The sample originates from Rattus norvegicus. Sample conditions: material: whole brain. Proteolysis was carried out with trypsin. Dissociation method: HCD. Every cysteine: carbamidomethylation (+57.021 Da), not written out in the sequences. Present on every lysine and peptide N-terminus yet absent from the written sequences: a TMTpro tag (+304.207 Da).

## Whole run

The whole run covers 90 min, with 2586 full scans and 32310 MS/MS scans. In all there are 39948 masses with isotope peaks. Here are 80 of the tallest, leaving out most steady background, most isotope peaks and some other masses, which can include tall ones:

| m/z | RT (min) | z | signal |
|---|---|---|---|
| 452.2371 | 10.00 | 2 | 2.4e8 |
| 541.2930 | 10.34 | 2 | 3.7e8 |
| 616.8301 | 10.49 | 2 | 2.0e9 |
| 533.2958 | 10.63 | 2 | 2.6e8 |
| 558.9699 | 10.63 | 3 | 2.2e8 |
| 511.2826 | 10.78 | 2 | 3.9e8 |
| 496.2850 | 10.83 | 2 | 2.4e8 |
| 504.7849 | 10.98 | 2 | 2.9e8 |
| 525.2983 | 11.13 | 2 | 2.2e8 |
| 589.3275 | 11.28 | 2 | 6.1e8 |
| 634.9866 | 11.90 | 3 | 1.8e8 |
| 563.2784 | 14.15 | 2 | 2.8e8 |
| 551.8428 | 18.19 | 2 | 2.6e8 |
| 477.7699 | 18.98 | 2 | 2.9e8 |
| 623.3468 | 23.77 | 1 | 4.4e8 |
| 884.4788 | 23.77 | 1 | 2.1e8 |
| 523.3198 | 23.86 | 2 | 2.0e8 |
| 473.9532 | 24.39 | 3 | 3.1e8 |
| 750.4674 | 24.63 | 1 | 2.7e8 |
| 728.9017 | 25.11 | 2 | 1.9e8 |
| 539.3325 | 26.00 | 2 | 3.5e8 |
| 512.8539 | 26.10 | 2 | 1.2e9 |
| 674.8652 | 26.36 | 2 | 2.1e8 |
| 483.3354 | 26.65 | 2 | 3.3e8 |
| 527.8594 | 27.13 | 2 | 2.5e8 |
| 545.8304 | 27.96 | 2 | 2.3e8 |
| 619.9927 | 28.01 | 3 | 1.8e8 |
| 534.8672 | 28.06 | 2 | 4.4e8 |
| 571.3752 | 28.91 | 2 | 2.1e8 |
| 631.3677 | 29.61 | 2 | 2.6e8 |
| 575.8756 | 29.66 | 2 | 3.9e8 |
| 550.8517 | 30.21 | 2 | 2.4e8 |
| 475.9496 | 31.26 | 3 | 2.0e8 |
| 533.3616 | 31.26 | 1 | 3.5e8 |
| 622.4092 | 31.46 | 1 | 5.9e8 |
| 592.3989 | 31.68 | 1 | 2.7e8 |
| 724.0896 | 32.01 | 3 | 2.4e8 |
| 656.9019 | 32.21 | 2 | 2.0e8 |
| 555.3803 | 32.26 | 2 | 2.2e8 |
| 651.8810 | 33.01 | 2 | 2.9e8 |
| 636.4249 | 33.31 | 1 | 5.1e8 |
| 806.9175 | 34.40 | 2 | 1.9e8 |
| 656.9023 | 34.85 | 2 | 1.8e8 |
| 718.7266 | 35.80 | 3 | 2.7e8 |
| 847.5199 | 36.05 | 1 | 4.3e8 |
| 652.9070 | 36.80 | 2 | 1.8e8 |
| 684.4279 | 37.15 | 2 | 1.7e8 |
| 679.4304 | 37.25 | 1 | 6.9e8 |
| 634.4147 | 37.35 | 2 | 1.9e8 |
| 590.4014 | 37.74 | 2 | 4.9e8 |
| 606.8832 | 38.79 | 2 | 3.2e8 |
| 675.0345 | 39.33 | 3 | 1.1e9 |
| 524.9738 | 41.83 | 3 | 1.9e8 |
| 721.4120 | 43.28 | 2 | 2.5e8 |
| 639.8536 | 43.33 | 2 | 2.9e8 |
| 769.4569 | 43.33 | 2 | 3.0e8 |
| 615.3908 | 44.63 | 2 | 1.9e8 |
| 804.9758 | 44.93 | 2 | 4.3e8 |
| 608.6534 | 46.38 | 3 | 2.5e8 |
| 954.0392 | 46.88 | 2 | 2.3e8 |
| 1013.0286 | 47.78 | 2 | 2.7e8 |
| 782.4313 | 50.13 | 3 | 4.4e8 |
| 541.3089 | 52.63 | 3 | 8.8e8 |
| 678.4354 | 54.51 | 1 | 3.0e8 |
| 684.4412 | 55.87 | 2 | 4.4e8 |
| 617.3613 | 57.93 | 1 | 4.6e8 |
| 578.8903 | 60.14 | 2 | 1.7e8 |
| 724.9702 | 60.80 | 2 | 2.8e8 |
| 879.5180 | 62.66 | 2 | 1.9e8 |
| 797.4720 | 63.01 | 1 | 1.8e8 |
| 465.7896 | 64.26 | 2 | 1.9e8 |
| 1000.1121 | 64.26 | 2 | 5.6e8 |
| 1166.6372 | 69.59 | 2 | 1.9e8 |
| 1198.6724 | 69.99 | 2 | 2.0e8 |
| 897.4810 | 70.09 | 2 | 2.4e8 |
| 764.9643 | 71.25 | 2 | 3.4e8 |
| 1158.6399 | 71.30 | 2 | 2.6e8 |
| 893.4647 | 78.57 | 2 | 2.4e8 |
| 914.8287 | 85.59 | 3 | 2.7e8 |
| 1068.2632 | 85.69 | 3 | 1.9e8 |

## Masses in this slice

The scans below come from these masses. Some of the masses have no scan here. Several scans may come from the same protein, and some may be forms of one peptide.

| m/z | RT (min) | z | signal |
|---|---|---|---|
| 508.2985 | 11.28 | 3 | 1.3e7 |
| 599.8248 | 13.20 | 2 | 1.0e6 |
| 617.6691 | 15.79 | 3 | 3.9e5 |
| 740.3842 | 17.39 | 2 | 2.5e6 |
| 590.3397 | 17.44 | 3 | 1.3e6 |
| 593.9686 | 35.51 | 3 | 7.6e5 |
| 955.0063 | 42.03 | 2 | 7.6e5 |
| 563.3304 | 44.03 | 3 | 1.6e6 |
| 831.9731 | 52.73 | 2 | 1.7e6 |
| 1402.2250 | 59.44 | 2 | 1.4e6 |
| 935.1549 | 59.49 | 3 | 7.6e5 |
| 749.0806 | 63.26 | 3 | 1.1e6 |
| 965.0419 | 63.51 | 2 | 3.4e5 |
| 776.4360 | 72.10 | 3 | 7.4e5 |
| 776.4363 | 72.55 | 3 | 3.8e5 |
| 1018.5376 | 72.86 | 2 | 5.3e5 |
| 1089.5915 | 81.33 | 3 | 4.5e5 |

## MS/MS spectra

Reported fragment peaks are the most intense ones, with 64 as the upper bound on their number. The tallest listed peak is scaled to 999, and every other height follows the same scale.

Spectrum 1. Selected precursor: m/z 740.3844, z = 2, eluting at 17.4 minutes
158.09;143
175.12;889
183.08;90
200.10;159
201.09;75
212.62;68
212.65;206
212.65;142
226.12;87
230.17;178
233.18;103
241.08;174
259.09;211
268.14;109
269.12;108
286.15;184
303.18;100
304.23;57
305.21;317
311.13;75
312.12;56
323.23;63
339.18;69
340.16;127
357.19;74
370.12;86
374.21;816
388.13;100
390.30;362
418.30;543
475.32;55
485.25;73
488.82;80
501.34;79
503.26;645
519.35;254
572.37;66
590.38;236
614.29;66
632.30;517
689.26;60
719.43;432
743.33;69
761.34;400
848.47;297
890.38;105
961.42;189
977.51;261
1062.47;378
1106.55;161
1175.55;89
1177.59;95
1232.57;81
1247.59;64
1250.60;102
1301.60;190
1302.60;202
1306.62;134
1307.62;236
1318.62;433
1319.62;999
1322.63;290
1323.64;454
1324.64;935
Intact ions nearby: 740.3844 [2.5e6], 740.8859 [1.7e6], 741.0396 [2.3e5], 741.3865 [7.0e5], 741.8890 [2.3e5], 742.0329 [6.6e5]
Peaks accounted for: 175.12 (y1+), 374.21 (y3+), 503.26 (y4+), 418.30 (b1+), 632.30 (y5+), 719.43 (b4+), 761.34 (y6+), 1062.47 (y9+), 390.30 (a1+), 305.21 (cleaved tag), 848.47 (b5+), 977.51 (b6+), 519.35 (b2+), 590.38 (b3+), 259.09 (EE internal), 961.42 (y8+), 286.15 (y2-NH3+), 241.08 (EE-H2O internal), 1106.55 (b7+), 200.10 (AQ internal), 158.09 (y1-NH3+), 890.38 (y7+), 303.18 (y2+), 388.13 (EEE internal), 1177.59 (b8+), 183.08 (AE-H2O internal), 370.12 (EEE-H2O internal), 501.34 (b2-H2O+), 201.09 (AE internal), 357.19 (y3-NH3+), 485.25 (y4-H2O+), 743.33 (y6-H2O+), 572.37 (b3-H2O+), 614.29 (y5-H2O+)
Interpretation: LTAEEEEAQR (confidence 0.99)
From: Sodium/calcium exchanger 2 (Slc8a2, P48768)

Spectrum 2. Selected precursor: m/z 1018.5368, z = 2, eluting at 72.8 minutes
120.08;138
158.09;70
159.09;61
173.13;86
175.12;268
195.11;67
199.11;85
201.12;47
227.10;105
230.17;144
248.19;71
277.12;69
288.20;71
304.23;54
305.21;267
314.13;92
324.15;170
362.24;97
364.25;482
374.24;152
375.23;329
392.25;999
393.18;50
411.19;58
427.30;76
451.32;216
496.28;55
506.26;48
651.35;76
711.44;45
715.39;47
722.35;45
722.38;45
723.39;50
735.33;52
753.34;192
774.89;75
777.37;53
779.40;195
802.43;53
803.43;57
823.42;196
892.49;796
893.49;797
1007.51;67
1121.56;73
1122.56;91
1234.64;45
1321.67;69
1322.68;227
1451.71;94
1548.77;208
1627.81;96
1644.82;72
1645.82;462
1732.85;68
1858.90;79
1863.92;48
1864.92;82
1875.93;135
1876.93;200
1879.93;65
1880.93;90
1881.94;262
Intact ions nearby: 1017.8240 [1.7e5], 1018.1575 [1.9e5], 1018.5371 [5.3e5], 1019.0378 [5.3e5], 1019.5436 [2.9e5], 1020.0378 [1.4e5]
Peaks accounted for: 392.25 (b1+), 893.49 (y8+ M+1), 892.49 (y8+), 364.25 (a1+), 375.23 (y3+), 175.12 (y1+), 305.21 (cleaved tag), 779.40 (y7+), 324.15 (PPE internal), 120.08 (Imm-F), 227.10 (PE internal), 314.13 (PES internal), 1122.56 (y10+ M+1), 173.13 (SL-CO internal), 199.11 (PE-CO internal), 651.35 (y5+), 1121.56 (y10+), 1644.82 (y15+), 288.20 (y2+), 158.09 (y1-NH3+), 277.12 (FE internal), 1321.67 (y12+), 1007.51 (y9+), 195.11 (PP internal), 411.19 (PPES internal), 802.43 (b5+), 201.12 (SL internal), 715.39 (b4+), 1234.64 (y11+), 722.38 (y6+)
Interpretation: SPPESLNDLGAFESLR (confidence 0.99)
From: Syndetin (Vps50, F1LSG8)

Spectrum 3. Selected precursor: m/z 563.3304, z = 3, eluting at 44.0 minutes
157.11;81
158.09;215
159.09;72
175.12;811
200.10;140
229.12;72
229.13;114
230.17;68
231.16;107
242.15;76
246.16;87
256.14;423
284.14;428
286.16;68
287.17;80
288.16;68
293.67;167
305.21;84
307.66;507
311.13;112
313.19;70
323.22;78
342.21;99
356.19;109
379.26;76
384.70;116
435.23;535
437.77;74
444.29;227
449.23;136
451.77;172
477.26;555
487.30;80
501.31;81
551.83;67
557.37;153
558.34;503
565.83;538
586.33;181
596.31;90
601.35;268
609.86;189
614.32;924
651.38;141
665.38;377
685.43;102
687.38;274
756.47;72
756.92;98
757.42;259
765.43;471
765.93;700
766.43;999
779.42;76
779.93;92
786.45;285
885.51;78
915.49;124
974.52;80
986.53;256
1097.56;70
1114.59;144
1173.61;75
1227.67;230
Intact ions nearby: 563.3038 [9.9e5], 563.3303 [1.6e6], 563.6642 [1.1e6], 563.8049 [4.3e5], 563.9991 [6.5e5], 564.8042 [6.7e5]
Peaks accounted for: 175.12 (y1+), 565.83 (b7++), 558.34 (y5+), 665.38 (b9++), 786.45 (y7+), 687.38 (y6+), 601.35 (b8++), 986.53 (y9+), 1227.67 (y11+), 158.09 (y1-NH3+), 451.77 (b5++), 557.37 (b2-NH3+), 1114.59 (y10+), 915.49 (y8+), 229.13 (y2-NH3+), 231.16 (b1++), 685.43 (b3-NH3+), 342.21 (y3-NH3+), 246.16 (y2+), 305.21 (cleaved tag), 157.11 (y1-H2O+), 501.31 (b6++), 487.30 (y4+), 885.51 (b5-NH3+), 756.47 (b4-NH3+), 313.19 (IQA internal), 1097.56 (y10-NH3+)
Interpretation: RIQAEVEAQLAR (confidence 0.99)
From: Unconventional myosin-VI (Myo6, A0A8I6ACM8)

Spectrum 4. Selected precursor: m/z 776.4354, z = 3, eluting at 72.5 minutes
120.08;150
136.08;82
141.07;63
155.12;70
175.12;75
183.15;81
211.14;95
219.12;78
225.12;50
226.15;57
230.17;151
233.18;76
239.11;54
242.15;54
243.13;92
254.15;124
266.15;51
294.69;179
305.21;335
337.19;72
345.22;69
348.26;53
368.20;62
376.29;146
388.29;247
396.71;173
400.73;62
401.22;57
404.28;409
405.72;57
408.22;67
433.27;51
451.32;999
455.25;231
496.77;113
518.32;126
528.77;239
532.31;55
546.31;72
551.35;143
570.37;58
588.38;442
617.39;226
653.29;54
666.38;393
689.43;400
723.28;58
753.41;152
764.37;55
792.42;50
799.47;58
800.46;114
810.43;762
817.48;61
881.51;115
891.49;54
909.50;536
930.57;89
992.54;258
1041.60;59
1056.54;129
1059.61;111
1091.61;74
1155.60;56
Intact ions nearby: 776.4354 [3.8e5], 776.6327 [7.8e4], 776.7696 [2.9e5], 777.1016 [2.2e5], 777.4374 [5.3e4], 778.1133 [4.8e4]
Peaks accounted for: 451.32 (y1+), 810.43 (b5+), 909.50 (b6+), 588.38 (y2+), 404.28 (b1+), 689.43 (y3+), 666.38 (b3+), 305.21 (cleaved tag), 992.54 (b7-CH4SO+), 294.69 (y2++), 753.41 (b4+), 120.08 (Imm-F), 376.29 (a1+), 551.35 (b2+), 1056.54 (b7+), 881.51 (a6+), 800.46 (y4-NH3+), 1059.61 (y6+), 243.13 (IE internal), 930.57 (y5+), 1091.61 (b8-CH4SO+), 345.22 (y3++), 400.73 (y4-NH3++), 817.48 (y4+), 1041.60 (y6-H2O+), 799.47 (y4-H2O+), 570.37 (y2-H2O+), 1155.60 (b8+), 891.49 (b6-H2O+), 242.15 (LQ internal), 239.11 (TH internal), 792.42 (b5-H2O+), 225.12 (IE-H2O internal)
Interpretation: VFDSGVM[Oxidation]VIELQTHK (confidence 0.99)
From: Vacuolar protein-sorting-associated protein 36 (Vps36, P0C0A2)

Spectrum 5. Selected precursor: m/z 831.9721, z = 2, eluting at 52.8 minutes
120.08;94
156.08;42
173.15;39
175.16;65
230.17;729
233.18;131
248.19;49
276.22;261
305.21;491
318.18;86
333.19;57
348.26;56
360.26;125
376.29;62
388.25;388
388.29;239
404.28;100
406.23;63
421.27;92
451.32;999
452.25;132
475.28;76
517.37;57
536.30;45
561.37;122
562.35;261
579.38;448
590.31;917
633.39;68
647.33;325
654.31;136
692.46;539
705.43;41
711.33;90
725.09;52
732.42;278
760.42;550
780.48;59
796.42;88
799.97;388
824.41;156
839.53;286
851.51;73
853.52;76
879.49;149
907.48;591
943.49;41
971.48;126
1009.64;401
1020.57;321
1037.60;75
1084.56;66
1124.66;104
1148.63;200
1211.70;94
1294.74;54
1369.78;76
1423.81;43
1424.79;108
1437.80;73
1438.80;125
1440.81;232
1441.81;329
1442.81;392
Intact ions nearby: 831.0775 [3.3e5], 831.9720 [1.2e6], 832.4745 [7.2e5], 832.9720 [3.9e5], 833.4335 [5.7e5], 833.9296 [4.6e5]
Peaks accounted for: 451.32 (y1+), 590.31 (b3-CH4SO+), 907.48 (b6-CH4SO+), 760.42 (b5-CH4SO+), 692.46 (y3+), 305.21 (cleaved tag), 579.38 (y2+), 1009.64 (y6+), 799.97 (prec-CH4SO++), 647.33 (b4-CH4SO+), 1020.57 (b7-CH4SO+), 839.53 (y4+), 562.35 (y2-NH3+), 1148.63 (b8-CH4SO+), 824.41 (b5+), 654.31 (b3+), 452.25 (b1+), 971.48 (b6+), 561.37 (y2-H2O+), 1124.66 (y7+), 1211.70 (y8+), 120.08 (Imm-F), 711.33 (b4+), 796.42 (a5+), 318.18 (GLF internal), 475.28 (b2-CH4SO+), 1084.56 (b7+), 943.49 (a6+)
Interpretation: M[Oxidation]SDGLFLQK (confidence 0.99)
From: Isocitrate dehydrogenase [NAD] subunit alpha, mitochondrial (Idh3a, Q99NA5)

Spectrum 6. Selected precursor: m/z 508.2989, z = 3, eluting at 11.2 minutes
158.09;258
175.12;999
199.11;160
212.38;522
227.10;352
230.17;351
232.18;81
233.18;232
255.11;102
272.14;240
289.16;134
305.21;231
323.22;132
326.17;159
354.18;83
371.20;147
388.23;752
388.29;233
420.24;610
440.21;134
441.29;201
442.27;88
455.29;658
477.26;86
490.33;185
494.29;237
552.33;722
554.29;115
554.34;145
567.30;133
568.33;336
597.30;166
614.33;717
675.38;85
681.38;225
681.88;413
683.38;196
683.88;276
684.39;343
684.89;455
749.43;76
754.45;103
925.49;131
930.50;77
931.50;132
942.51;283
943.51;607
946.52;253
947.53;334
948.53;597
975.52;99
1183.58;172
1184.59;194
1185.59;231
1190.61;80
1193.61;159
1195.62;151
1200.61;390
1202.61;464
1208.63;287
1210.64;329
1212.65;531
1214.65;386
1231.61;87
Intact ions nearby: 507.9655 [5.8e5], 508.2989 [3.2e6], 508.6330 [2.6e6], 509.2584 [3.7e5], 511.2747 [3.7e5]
Peaks accounted for: 175.12 (y1+), 388.23 (y3+), 552.33 (y7++), 614.33 (y5+), 455.29 (b3++), 420.24 (b1+), 568.33 (b5++), 158.09 (y1-NH3+), 272.14 (y2-NH3+), 305.21 (cleaved tag), 597.30 (y5-NH3+), 326.17 (PEV internal), 371.20 (y3-NH3+), 289.16 (y2+), 440.21 (PEVN internal), 477.26 (b2+)
Interpretation: DGKPEVNR (confidence 0.99)
From: Unconventional myosin-VI (Myo6, A0A8I6ACM8)

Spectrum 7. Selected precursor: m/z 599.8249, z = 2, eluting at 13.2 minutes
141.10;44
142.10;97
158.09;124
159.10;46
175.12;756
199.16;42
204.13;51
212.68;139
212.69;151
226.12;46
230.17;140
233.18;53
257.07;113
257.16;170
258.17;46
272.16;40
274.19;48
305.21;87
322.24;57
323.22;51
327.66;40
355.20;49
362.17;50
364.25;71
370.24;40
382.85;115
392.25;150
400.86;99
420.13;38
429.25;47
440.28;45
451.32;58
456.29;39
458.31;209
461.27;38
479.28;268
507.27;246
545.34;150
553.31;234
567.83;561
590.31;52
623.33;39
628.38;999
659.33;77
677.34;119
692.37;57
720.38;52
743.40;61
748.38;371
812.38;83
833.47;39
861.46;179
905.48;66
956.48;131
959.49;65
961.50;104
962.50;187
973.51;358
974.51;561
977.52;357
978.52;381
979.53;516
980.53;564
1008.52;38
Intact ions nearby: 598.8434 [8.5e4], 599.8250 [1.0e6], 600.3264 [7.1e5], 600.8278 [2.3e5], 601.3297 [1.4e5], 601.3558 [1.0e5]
Peaks accounted for: 628.38 (y6-CH4SO+), 175.12 (y1+), 567.83 (prec-CH4SO++), 748.38 (b5-CH4SO+), 479.28 (a2+), 507.27 (b2+), 458.31 (y4+), 861.46 (b6-CH4SO+), 257.16 (y2-NH3+), 392.25 (b1+), 545.34 (y5+), 158.09 (y1-NH3+), 677.34 (b4-CH4SO+), 305.21 (cleaved tag), 812.38 (b5+), 364.25 (a1+), 743.40 (y7-CH4SO+), 692.37 (y6+), 590.31 (b3-CH4SO+), 274.19 (y2+), 370.24 (y3-NH3+), 272.16 (SAI internal)
Interpretation: SDM[Oxidation]SAIVR (confidence 0.99)
From: Segment polarity protein dishevelled homolog DVL-1 (Dvl1, Q9WVB9)

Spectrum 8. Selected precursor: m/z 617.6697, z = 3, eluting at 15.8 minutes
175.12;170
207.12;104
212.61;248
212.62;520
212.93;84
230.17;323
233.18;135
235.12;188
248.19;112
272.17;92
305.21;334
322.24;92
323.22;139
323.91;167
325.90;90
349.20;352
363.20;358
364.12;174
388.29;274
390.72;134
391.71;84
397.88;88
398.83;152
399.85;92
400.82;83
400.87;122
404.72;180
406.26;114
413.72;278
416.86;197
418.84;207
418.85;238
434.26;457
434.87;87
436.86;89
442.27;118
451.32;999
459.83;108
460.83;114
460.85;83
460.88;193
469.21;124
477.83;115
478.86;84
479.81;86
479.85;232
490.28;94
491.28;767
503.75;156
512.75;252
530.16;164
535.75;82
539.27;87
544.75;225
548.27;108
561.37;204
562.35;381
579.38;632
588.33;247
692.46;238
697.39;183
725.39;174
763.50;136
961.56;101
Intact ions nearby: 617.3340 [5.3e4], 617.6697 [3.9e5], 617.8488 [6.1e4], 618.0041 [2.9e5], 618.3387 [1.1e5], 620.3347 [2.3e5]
Peaks accounted for: 451.32 (y1+), 491.28 (b2+), 579.38 (y2+), 434.26 (b1+), 562.35 (y2-NH3+), 363.20 (b4++), 305.21 (cleaved tag), 413.72 (b5++), 588.33 (b3+), 692.46 (y3+), 544.75 (b7++), 561.37 (y2-H2O+), 235.12 (PH internal), 697.39 (a4+), 404.72 (b5-H2O++), 364.12 (TM[Oxidation]D internal), 725.39 (b4+), 763.50 (y4+), 406.26 (a1+), 207.12 (PH-CO internal), 961.56 (y6-CH4SO+), 535.75 (b7-H2O++)
Interpretation: EGPHTM[Oxidation]DAIQK (confidence 0.99)
From: Dystrophin (Dmd, P11530)

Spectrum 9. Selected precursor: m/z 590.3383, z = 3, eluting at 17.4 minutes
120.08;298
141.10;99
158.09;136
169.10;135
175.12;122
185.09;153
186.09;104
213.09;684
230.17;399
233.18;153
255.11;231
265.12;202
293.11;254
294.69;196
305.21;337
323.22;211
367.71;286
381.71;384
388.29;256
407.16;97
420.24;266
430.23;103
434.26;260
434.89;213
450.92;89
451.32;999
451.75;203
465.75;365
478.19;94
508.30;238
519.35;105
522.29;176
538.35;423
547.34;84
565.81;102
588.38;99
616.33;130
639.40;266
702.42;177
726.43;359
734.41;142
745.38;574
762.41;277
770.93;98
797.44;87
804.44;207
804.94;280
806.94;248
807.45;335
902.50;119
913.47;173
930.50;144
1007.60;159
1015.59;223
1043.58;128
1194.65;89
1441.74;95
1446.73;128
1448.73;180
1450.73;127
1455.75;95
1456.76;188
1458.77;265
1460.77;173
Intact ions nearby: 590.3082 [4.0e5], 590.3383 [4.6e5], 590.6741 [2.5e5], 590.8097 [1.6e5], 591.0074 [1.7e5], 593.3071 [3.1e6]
Peaks accounted for: 451.32 (y1+), 745.38 (b4-NH3+), 538.35 (y2+), 381.71 (b4++), 465.75 (b6++), 726.43 (y4+), 305.21 (cleaved tag), 762.41 (b4+), 639.40 (y3+), 420.24 (b1+), 1015.59 (a7+), 522.29 (b7++), 913.47 (b6-NH3+), 1007.60 (y7+), 930.50 (b6+), 734.41 (a4+), 616.33 (b9++), 1043.58 (b7+), 902.50 (a6+), 430.23 (b5++), 565.81 (b8++)
Interpretation: DRGEPALSTSK (confidence 0.99)
From: Protocadherin 10 (Pcdh10, D3ZRX7)

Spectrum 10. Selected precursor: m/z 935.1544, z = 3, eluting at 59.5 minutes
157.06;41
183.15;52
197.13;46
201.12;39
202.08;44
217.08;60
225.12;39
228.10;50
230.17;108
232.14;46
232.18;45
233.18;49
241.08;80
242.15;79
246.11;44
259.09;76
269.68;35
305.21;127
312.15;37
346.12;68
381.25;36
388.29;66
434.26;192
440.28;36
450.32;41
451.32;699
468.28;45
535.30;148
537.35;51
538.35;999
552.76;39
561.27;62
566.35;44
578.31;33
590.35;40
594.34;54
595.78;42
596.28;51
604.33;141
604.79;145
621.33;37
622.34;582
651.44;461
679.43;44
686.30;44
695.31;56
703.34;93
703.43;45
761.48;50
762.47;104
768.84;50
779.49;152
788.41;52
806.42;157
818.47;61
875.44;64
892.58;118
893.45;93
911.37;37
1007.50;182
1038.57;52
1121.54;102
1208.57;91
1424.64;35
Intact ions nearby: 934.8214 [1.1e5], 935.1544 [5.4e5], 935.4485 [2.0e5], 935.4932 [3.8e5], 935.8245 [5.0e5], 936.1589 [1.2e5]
Peaks accounted for: 538.35 (y2+), 451.32 (y1+), 622.34 (b3+), 651.44 (y3+), 434.26 (b1+), 1007.50 (b7+), 806.42 (b5+), 779.49 (y4+), 535.30 (b2+), 604.33 (b3-H2O+), 305.21 (cleaved tag), 892.58 (y5+), 762.47 (y4-NH3+), 1121.54 (b8+), 893.45 (b6+), 1208.57 (b9+), 241.08 (EE-H2O internal), 242.15 (LQ internal), 259.09 (EE internal), 346.12 (SEE internal), 875.44 (b6-H2O+), 217.08 (SE internal), 594.34 (a3+), 788.41 (b5-H2O+), 761.48 (y4-H2O+), 228.10 (SSA-H2O internal), 202.08 (SN internal), 246.11 (SSA internal), 201.12 (LS internal), 381.25 (y4-H2O++), 269.68 (y2++), 1424.64 (b11+)
Interpretation: ETSPSSNNSSEELSSALQLSK (confidence 0.99)
From: N-terminal EF-hand calcium-binding protein 1 (Necab1, Q9ESB5)

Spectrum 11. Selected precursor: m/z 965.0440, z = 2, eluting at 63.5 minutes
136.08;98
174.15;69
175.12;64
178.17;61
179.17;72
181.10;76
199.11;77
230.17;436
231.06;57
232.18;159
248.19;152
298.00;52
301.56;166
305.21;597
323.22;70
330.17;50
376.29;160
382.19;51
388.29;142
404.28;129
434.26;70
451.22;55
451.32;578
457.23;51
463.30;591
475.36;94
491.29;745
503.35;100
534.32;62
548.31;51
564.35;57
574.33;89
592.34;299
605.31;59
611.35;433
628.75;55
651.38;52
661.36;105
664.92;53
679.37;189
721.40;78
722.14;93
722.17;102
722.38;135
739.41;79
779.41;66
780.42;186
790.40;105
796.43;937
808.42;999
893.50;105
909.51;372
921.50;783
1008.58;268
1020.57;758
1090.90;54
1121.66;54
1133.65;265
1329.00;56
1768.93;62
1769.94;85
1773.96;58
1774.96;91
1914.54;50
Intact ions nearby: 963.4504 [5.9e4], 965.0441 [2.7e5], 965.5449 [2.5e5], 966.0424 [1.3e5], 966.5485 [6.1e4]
Peaks accounted for: 808.42 (b4+), 796.43 (y4+), 921.50 (b5+), 1020.57 (b6+), 491.29 (b1+), 305.21 (cleaved tag), 463.30 (a1+), 451.32 (y1+), 611.35 (y2+), 909.51 (y5+), 592.34 (b2+), 1008.58 (y6+), 1133.65 (b7+), 679.37 (b3+), 780.42 (a4+), 722.38 (y3-NH3+), 790.40 (b4-H2O+), 893.50 (a5+), 661.36 (b3-H2O+), 574.33 (b2-H2O+), 739.41 (y3+), 721.40 (y3-H2O+), 779.41 (y4-NH3+), 564.35 (a2+), 1121.66 (y7+), 651.38 (a3+), 330.17 (SEI internal)
Interpretation: WTSEIVIGQCK (confidence 0.99)
From: Histidine-rich glycoprotein (Hrgl1, A6JS41)

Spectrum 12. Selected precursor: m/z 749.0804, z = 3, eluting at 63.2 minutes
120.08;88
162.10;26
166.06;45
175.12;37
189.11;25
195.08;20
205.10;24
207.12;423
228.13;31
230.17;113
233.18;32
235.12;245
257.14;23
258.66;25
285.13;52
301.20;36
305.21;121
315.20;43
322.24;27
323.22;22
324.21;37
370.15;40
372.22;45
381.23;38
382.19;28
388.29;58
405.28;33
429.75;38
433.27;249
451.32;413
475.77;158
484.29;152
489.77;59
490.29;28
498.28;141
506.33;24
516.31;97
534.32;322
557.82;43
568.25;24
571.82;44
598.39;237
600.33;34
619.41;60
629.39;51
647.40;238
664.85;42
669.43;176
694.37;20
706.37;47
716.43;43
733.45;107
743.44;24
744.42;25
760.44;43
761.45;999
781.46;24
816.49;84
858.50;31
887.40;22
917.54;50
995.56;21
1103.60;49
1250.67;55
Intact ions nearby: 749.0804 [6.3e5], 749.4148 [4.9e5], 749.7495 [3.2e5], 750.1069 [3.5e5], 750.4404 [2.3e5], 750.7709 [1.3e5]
Peaks accounted for: 761.45 (b4+), 207.12 (PH-CO internal), 451.32 (y1+), 534.32 (b2+), 433.27 (b1+), 235.12 (PH internal), 647.40 (b3+), 598.39 (y2+), 669.43 (y3+), 498.28 (b6++), 305.21 (cleaved tag), 733.45 (a4+), 516.31 (b2-H2O+), 120.08 (Imm-F), 816.49 (y4+), 619.41 (a3+), 489.77 (b6-NH3++), 1250.67 (y8+), 285.13 (HF internal), 629.39 (b3-H2O+), 917.54 (y5+), 1103.60 (y7+), 706.37 (b10-H2O++), 571.82 (b7++), 664.85 (b9++), 600.33 (b8++), 405.28 (a1+), 228.13 (LN internal), 858.50 (b5+), 382.19 (PHF internal), 744.42 (b4-NH3+), 506.33 (a2+), 568.25 (PHFGE internal), 743.44 (b4-H2O+), 205.10 (FG internal), 257.14 (HF-CO internal), 995.56 (b6+), 694.37 (y9++)
Interpretation: QTLNPHFGETFAFK (confidence 0.99)
From: Synaptotagmin-5 (Syt5, P47861)

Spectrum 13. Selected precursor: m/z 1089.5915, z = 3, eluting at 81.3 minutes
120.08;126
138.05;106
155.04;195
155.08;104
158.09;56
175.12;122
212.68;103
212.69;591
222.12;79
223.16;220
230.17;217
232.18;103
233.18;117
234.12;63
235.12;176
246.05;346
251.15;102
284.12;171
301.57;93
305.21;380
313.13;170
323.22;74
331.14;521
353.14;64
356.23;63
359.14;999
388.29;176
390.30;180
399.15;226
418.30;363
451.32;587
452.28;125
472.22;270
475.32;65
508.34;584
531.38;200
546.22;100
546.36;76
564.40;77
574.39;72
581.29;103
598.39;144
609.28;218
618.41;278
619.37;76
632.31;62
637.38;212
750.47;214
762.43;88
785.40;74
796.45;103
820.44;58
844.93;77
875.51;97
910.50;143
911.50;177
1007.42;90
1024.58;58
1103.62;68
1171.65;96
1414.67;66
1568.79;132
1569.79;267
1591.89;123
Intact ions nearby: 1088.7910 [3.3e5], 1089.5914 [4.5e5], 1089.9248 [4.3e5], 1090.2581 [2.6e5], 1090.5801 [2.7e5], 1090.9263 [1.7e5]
Peaks accounted for: 451.32 (y1+), 305.21 (cleaved tag), 418.30 (b1+), 390.30 (a1+), 1591.89 (y12+), 796.45 (y12++), 875.51 (b5+), 762.43 (b4+), 546.36 (b2+), 1103.62 (b7+)
Interpretation: IQESLIDLEGSADPTATLTAAEERK (confidence 0.90)
From: Syndetin (Vps50, F1LSG8)

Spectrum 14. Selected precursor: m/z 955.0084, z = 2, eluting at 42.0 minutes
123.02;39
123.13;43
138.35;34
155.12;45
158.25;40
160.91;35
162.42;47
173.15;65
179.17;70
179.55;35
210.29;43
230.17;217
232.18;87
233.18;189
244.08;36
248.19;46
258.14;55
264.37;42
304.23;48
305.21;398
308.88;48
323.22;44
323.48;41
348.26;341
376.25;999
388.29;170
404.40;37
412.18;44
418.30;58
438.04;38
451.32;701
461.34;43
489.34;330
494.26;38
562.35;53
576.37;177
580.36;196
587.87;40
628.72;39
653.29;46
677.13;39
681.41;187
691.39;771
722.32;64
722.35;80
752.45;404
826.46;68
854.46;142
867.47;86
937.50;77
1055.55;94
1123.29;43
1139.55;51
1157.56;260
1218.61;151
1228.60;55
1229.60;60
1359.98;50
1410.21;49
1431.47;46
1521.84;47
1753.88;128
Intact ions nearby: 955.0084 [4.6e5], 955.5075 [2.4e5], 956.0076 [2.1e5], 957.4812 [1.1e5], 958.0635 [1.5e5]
Peaks accounted for: 376.25 (b1+), 691.39 (b4+), 451.32 (y1+), 752.45 (y4+), 305.21 (cleaved tag), 348.26 (a1+), 489.34 (b2+), 1157.56 (b8+), 580.36 (y2+), 681.41 (y3+), 576.37 (b3+), 1218.61 (y8+), 854.46 (b5+), 1055.55 (y7+), 867.47 (y5+), 937.50 (b6-H2O+), 826.46 (a5+), 1229.60 (b9+ M+1), 1228.60 (b9+), 562.35 (y2-H2O+), 1139.55 (b8-H2O+), 461.34 (a2+)
Interpretation: ALSDYTSDATEK (confidence 0.99)
From: Methionine synthase reductase (Mtrr, Q498R1)

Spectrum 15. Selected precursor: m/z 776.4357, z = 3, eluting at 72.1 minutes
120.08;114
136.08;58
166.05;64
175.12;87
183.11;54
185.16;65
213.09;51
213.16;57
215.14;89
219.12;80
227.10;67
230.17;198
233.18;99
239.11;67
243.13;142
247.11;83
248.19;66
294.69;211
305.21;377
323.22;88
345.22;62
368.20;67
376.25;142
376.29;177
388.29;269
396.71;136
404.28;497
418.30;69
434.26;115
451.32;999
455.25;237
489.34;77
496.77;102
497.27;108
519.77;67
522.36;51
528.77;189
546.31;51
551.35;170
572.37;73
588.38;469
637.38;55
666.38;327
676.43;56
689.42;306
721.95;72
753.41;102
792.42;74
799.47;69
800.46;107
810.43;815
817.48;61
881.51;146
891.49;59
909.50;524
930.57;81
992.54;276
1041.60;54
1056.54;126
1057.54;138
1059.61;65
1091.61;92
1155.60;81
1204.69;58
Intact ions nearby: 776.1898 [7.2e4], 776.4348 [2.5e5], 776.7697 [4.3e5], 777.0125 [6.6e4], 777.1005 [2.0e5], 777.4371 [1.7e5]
The same precursor as scan 4 and at about the same time. The peaks in common include that scan's y1+, y2+, y2++, y3+, y3++, y4+, y5+ and y6+.
Peaks accounted for: 451.32 (y1+), 810.43 (b5+), 909.50 (b6+), 404.28 (b1+), 588.38 (y2+), 305.21 (cleaved tag), 666.38 (b3+), 689.42 (y3+), 992.54 (b7-CH4SO+), 294.69 (y2++), 376.29 (a1+), 551.35 (b2+), 881.51 (a6+), 243.13 (IE internal), 1057.54 (b7+ M+1), 1056.54 (b7+), 120.08 (Imm-F), 800.46 (y4-NH3+), 753.41 (b4+), 1091.61 (b8-CH4SO+), 215.14 (IE-CO internal), 247.11 (VM[Oxidation] internal), 930.57 (y5+), 1155.60 (b8+), 219.12 (VM[Oxidation]-CO internal), 792.42 (b5-H2O+), 799.47 (y4-H2O+), 239.11 (TH internal), 185.16 (VI-CO internal), 1059.61 (y6+), 345.22 (y3++), 817.48 (y4+), 891.49 (b6-H2O+), 1204.69 (b9-CH4SO+), 213.16 (VI internal), 1041.60 (y6-H2O+)
Interpretation: VFDSGVM[Oxidation]VIELQTHK (confidence 0.99)
From: Vacuolar protein-sorting-associated protein 36 (Vps36, P0C0A2)

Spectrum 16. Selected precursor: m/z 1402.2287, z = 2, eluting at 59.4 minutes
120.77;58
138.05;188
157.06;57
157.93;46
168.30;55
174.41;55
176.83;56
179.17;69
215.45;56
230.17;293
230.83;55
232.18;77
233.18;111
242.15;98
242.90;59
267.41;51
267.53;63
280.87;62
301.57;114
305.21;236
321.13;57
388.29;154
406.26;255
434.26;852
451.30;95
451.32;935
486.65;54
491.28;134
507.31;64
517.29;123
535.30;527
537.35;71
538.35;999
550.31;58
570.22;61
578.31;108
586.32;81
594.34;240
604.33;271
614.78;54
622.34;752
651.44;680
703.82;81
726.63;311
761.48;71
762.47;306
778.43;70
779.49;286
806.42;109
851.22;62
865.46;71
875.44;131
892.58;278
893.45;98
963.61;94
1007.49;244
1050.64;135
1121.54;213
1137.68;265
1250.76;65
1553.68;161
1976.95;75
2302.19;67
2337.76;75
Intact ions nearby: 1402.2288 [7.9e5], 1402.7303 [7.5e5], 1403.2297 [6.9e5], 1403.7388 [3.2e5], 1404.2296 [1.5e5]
The same neutral mass as scan 10, at another charge and at about the same time. Shared peaks include that scan's b6+, b7+, b8+, y1+, y2+, y3+, y4+ and y5+.
Peaks accounted for: 538.35 (y2+), 451.32 (y1+), 434.26 (b1+), 622.34 (b3+), 651.44 (y3+), 535.30 (b2+), 762.47 (y4-NH3+), 779.49 (y4+), 892.58 (y5+), 604.33 (b3-H2O+), 1137.68 (y8+), 406.26 (a1+), 1007.49 (b7+), 594.34 (a3+), 305.21 (cleaved tag), 1121.54 (b8+), 1553.68 (b12+), 1050.64 (y7+), 875.44 (b6-H2O+), 517.29 (b2-H2O+), 806.42 (b5+), 242.15 (LQ internal), 893.45 (b6+), 963.61 (y6+), 761.48 (y4-H2O+), 865.46 (a6+), 778.43 (a5+), 1250.76 (y9+), 507.31 (a2+)
Interpretation: ETSPSSNNSSEELSSALQLSK (confidence 0.99)
From: N-terminal EF-hand calcium-binding protein 1 (Necab1, Q9ESB5)

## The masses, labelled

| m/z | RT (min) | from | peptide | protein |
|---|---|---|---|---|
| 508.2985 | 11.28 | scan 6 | DGKPEVNR | Myo6 |
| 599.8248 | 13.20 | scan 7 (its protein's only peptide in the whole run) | SDM[Oxidation]SAIVR | Dvl1 (rests on one peptide) |
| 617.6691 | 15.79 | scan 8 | EGPHTM[Oxidation]DAIQK | Dmd |
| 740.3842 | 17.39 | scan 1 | LTAEEEEAQR | Slc8a2 |
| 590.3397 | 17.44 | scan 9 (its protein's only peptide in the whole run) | DRGEPALSTSK | Pcdh10 (rests on one peptide) |
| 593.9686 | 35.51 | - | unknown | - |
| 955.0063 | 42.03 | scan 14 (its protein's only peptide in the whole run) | ALSDYTSDATEK | Mtrr (rests on one peptide) |
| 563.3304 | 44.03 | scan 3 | RIQAEVEAQLAR | Myo6 |
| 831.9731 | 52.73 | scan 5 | M[Oxidation]SDGLFLQK | Idh3a |
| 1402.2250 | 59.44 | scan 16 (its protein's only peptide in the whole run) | ETSPSSNNSSEELSSALQLSK | Necab1 (rests on one peptide) |
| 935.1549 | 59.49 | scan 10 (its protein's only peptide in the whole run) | ETSPSSNNSSEELSSALQLSK | Necab1 (rests on one peptide) |
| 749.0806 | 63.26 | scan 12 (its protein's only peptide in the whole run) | QTLNPHFGETFAFK | Syt5 (rests on one peptide) |
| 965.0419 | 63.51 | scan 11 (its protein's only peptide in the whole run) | WTSEIVIGQCK | Hrgl1 (rests on one peptide) |
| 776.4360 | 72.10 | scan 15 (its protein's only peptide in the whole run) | VFDSGVM[Oxidation]VIELQTHK | Vps36 (rests on one peptide) |
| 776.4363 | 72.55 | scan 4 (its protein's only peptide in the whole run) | VFDSGVM[Oxidation]VIELQTHK | Vps36 (rests on one peptide) |
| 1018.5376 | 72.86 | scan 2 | SPPESLNDLGAFESLR | Vps50 |
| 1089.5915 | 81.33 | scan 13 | IQESLIDLEGSADPTATLTAAEERK | Vps50 |

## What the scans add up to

- Scans 2 and 13: 2 peptides of Syndetin (Vps50, F1LSG8). These scans cover residues 15-30 and 679-703 of its 964 residues.
- Scans 3 and 6: 2 peptides of Unconventional myosin-VI (Myo6, A0A8I6ACM8). These scans cover residues 862-869 and 980-991 of its 1294 residues.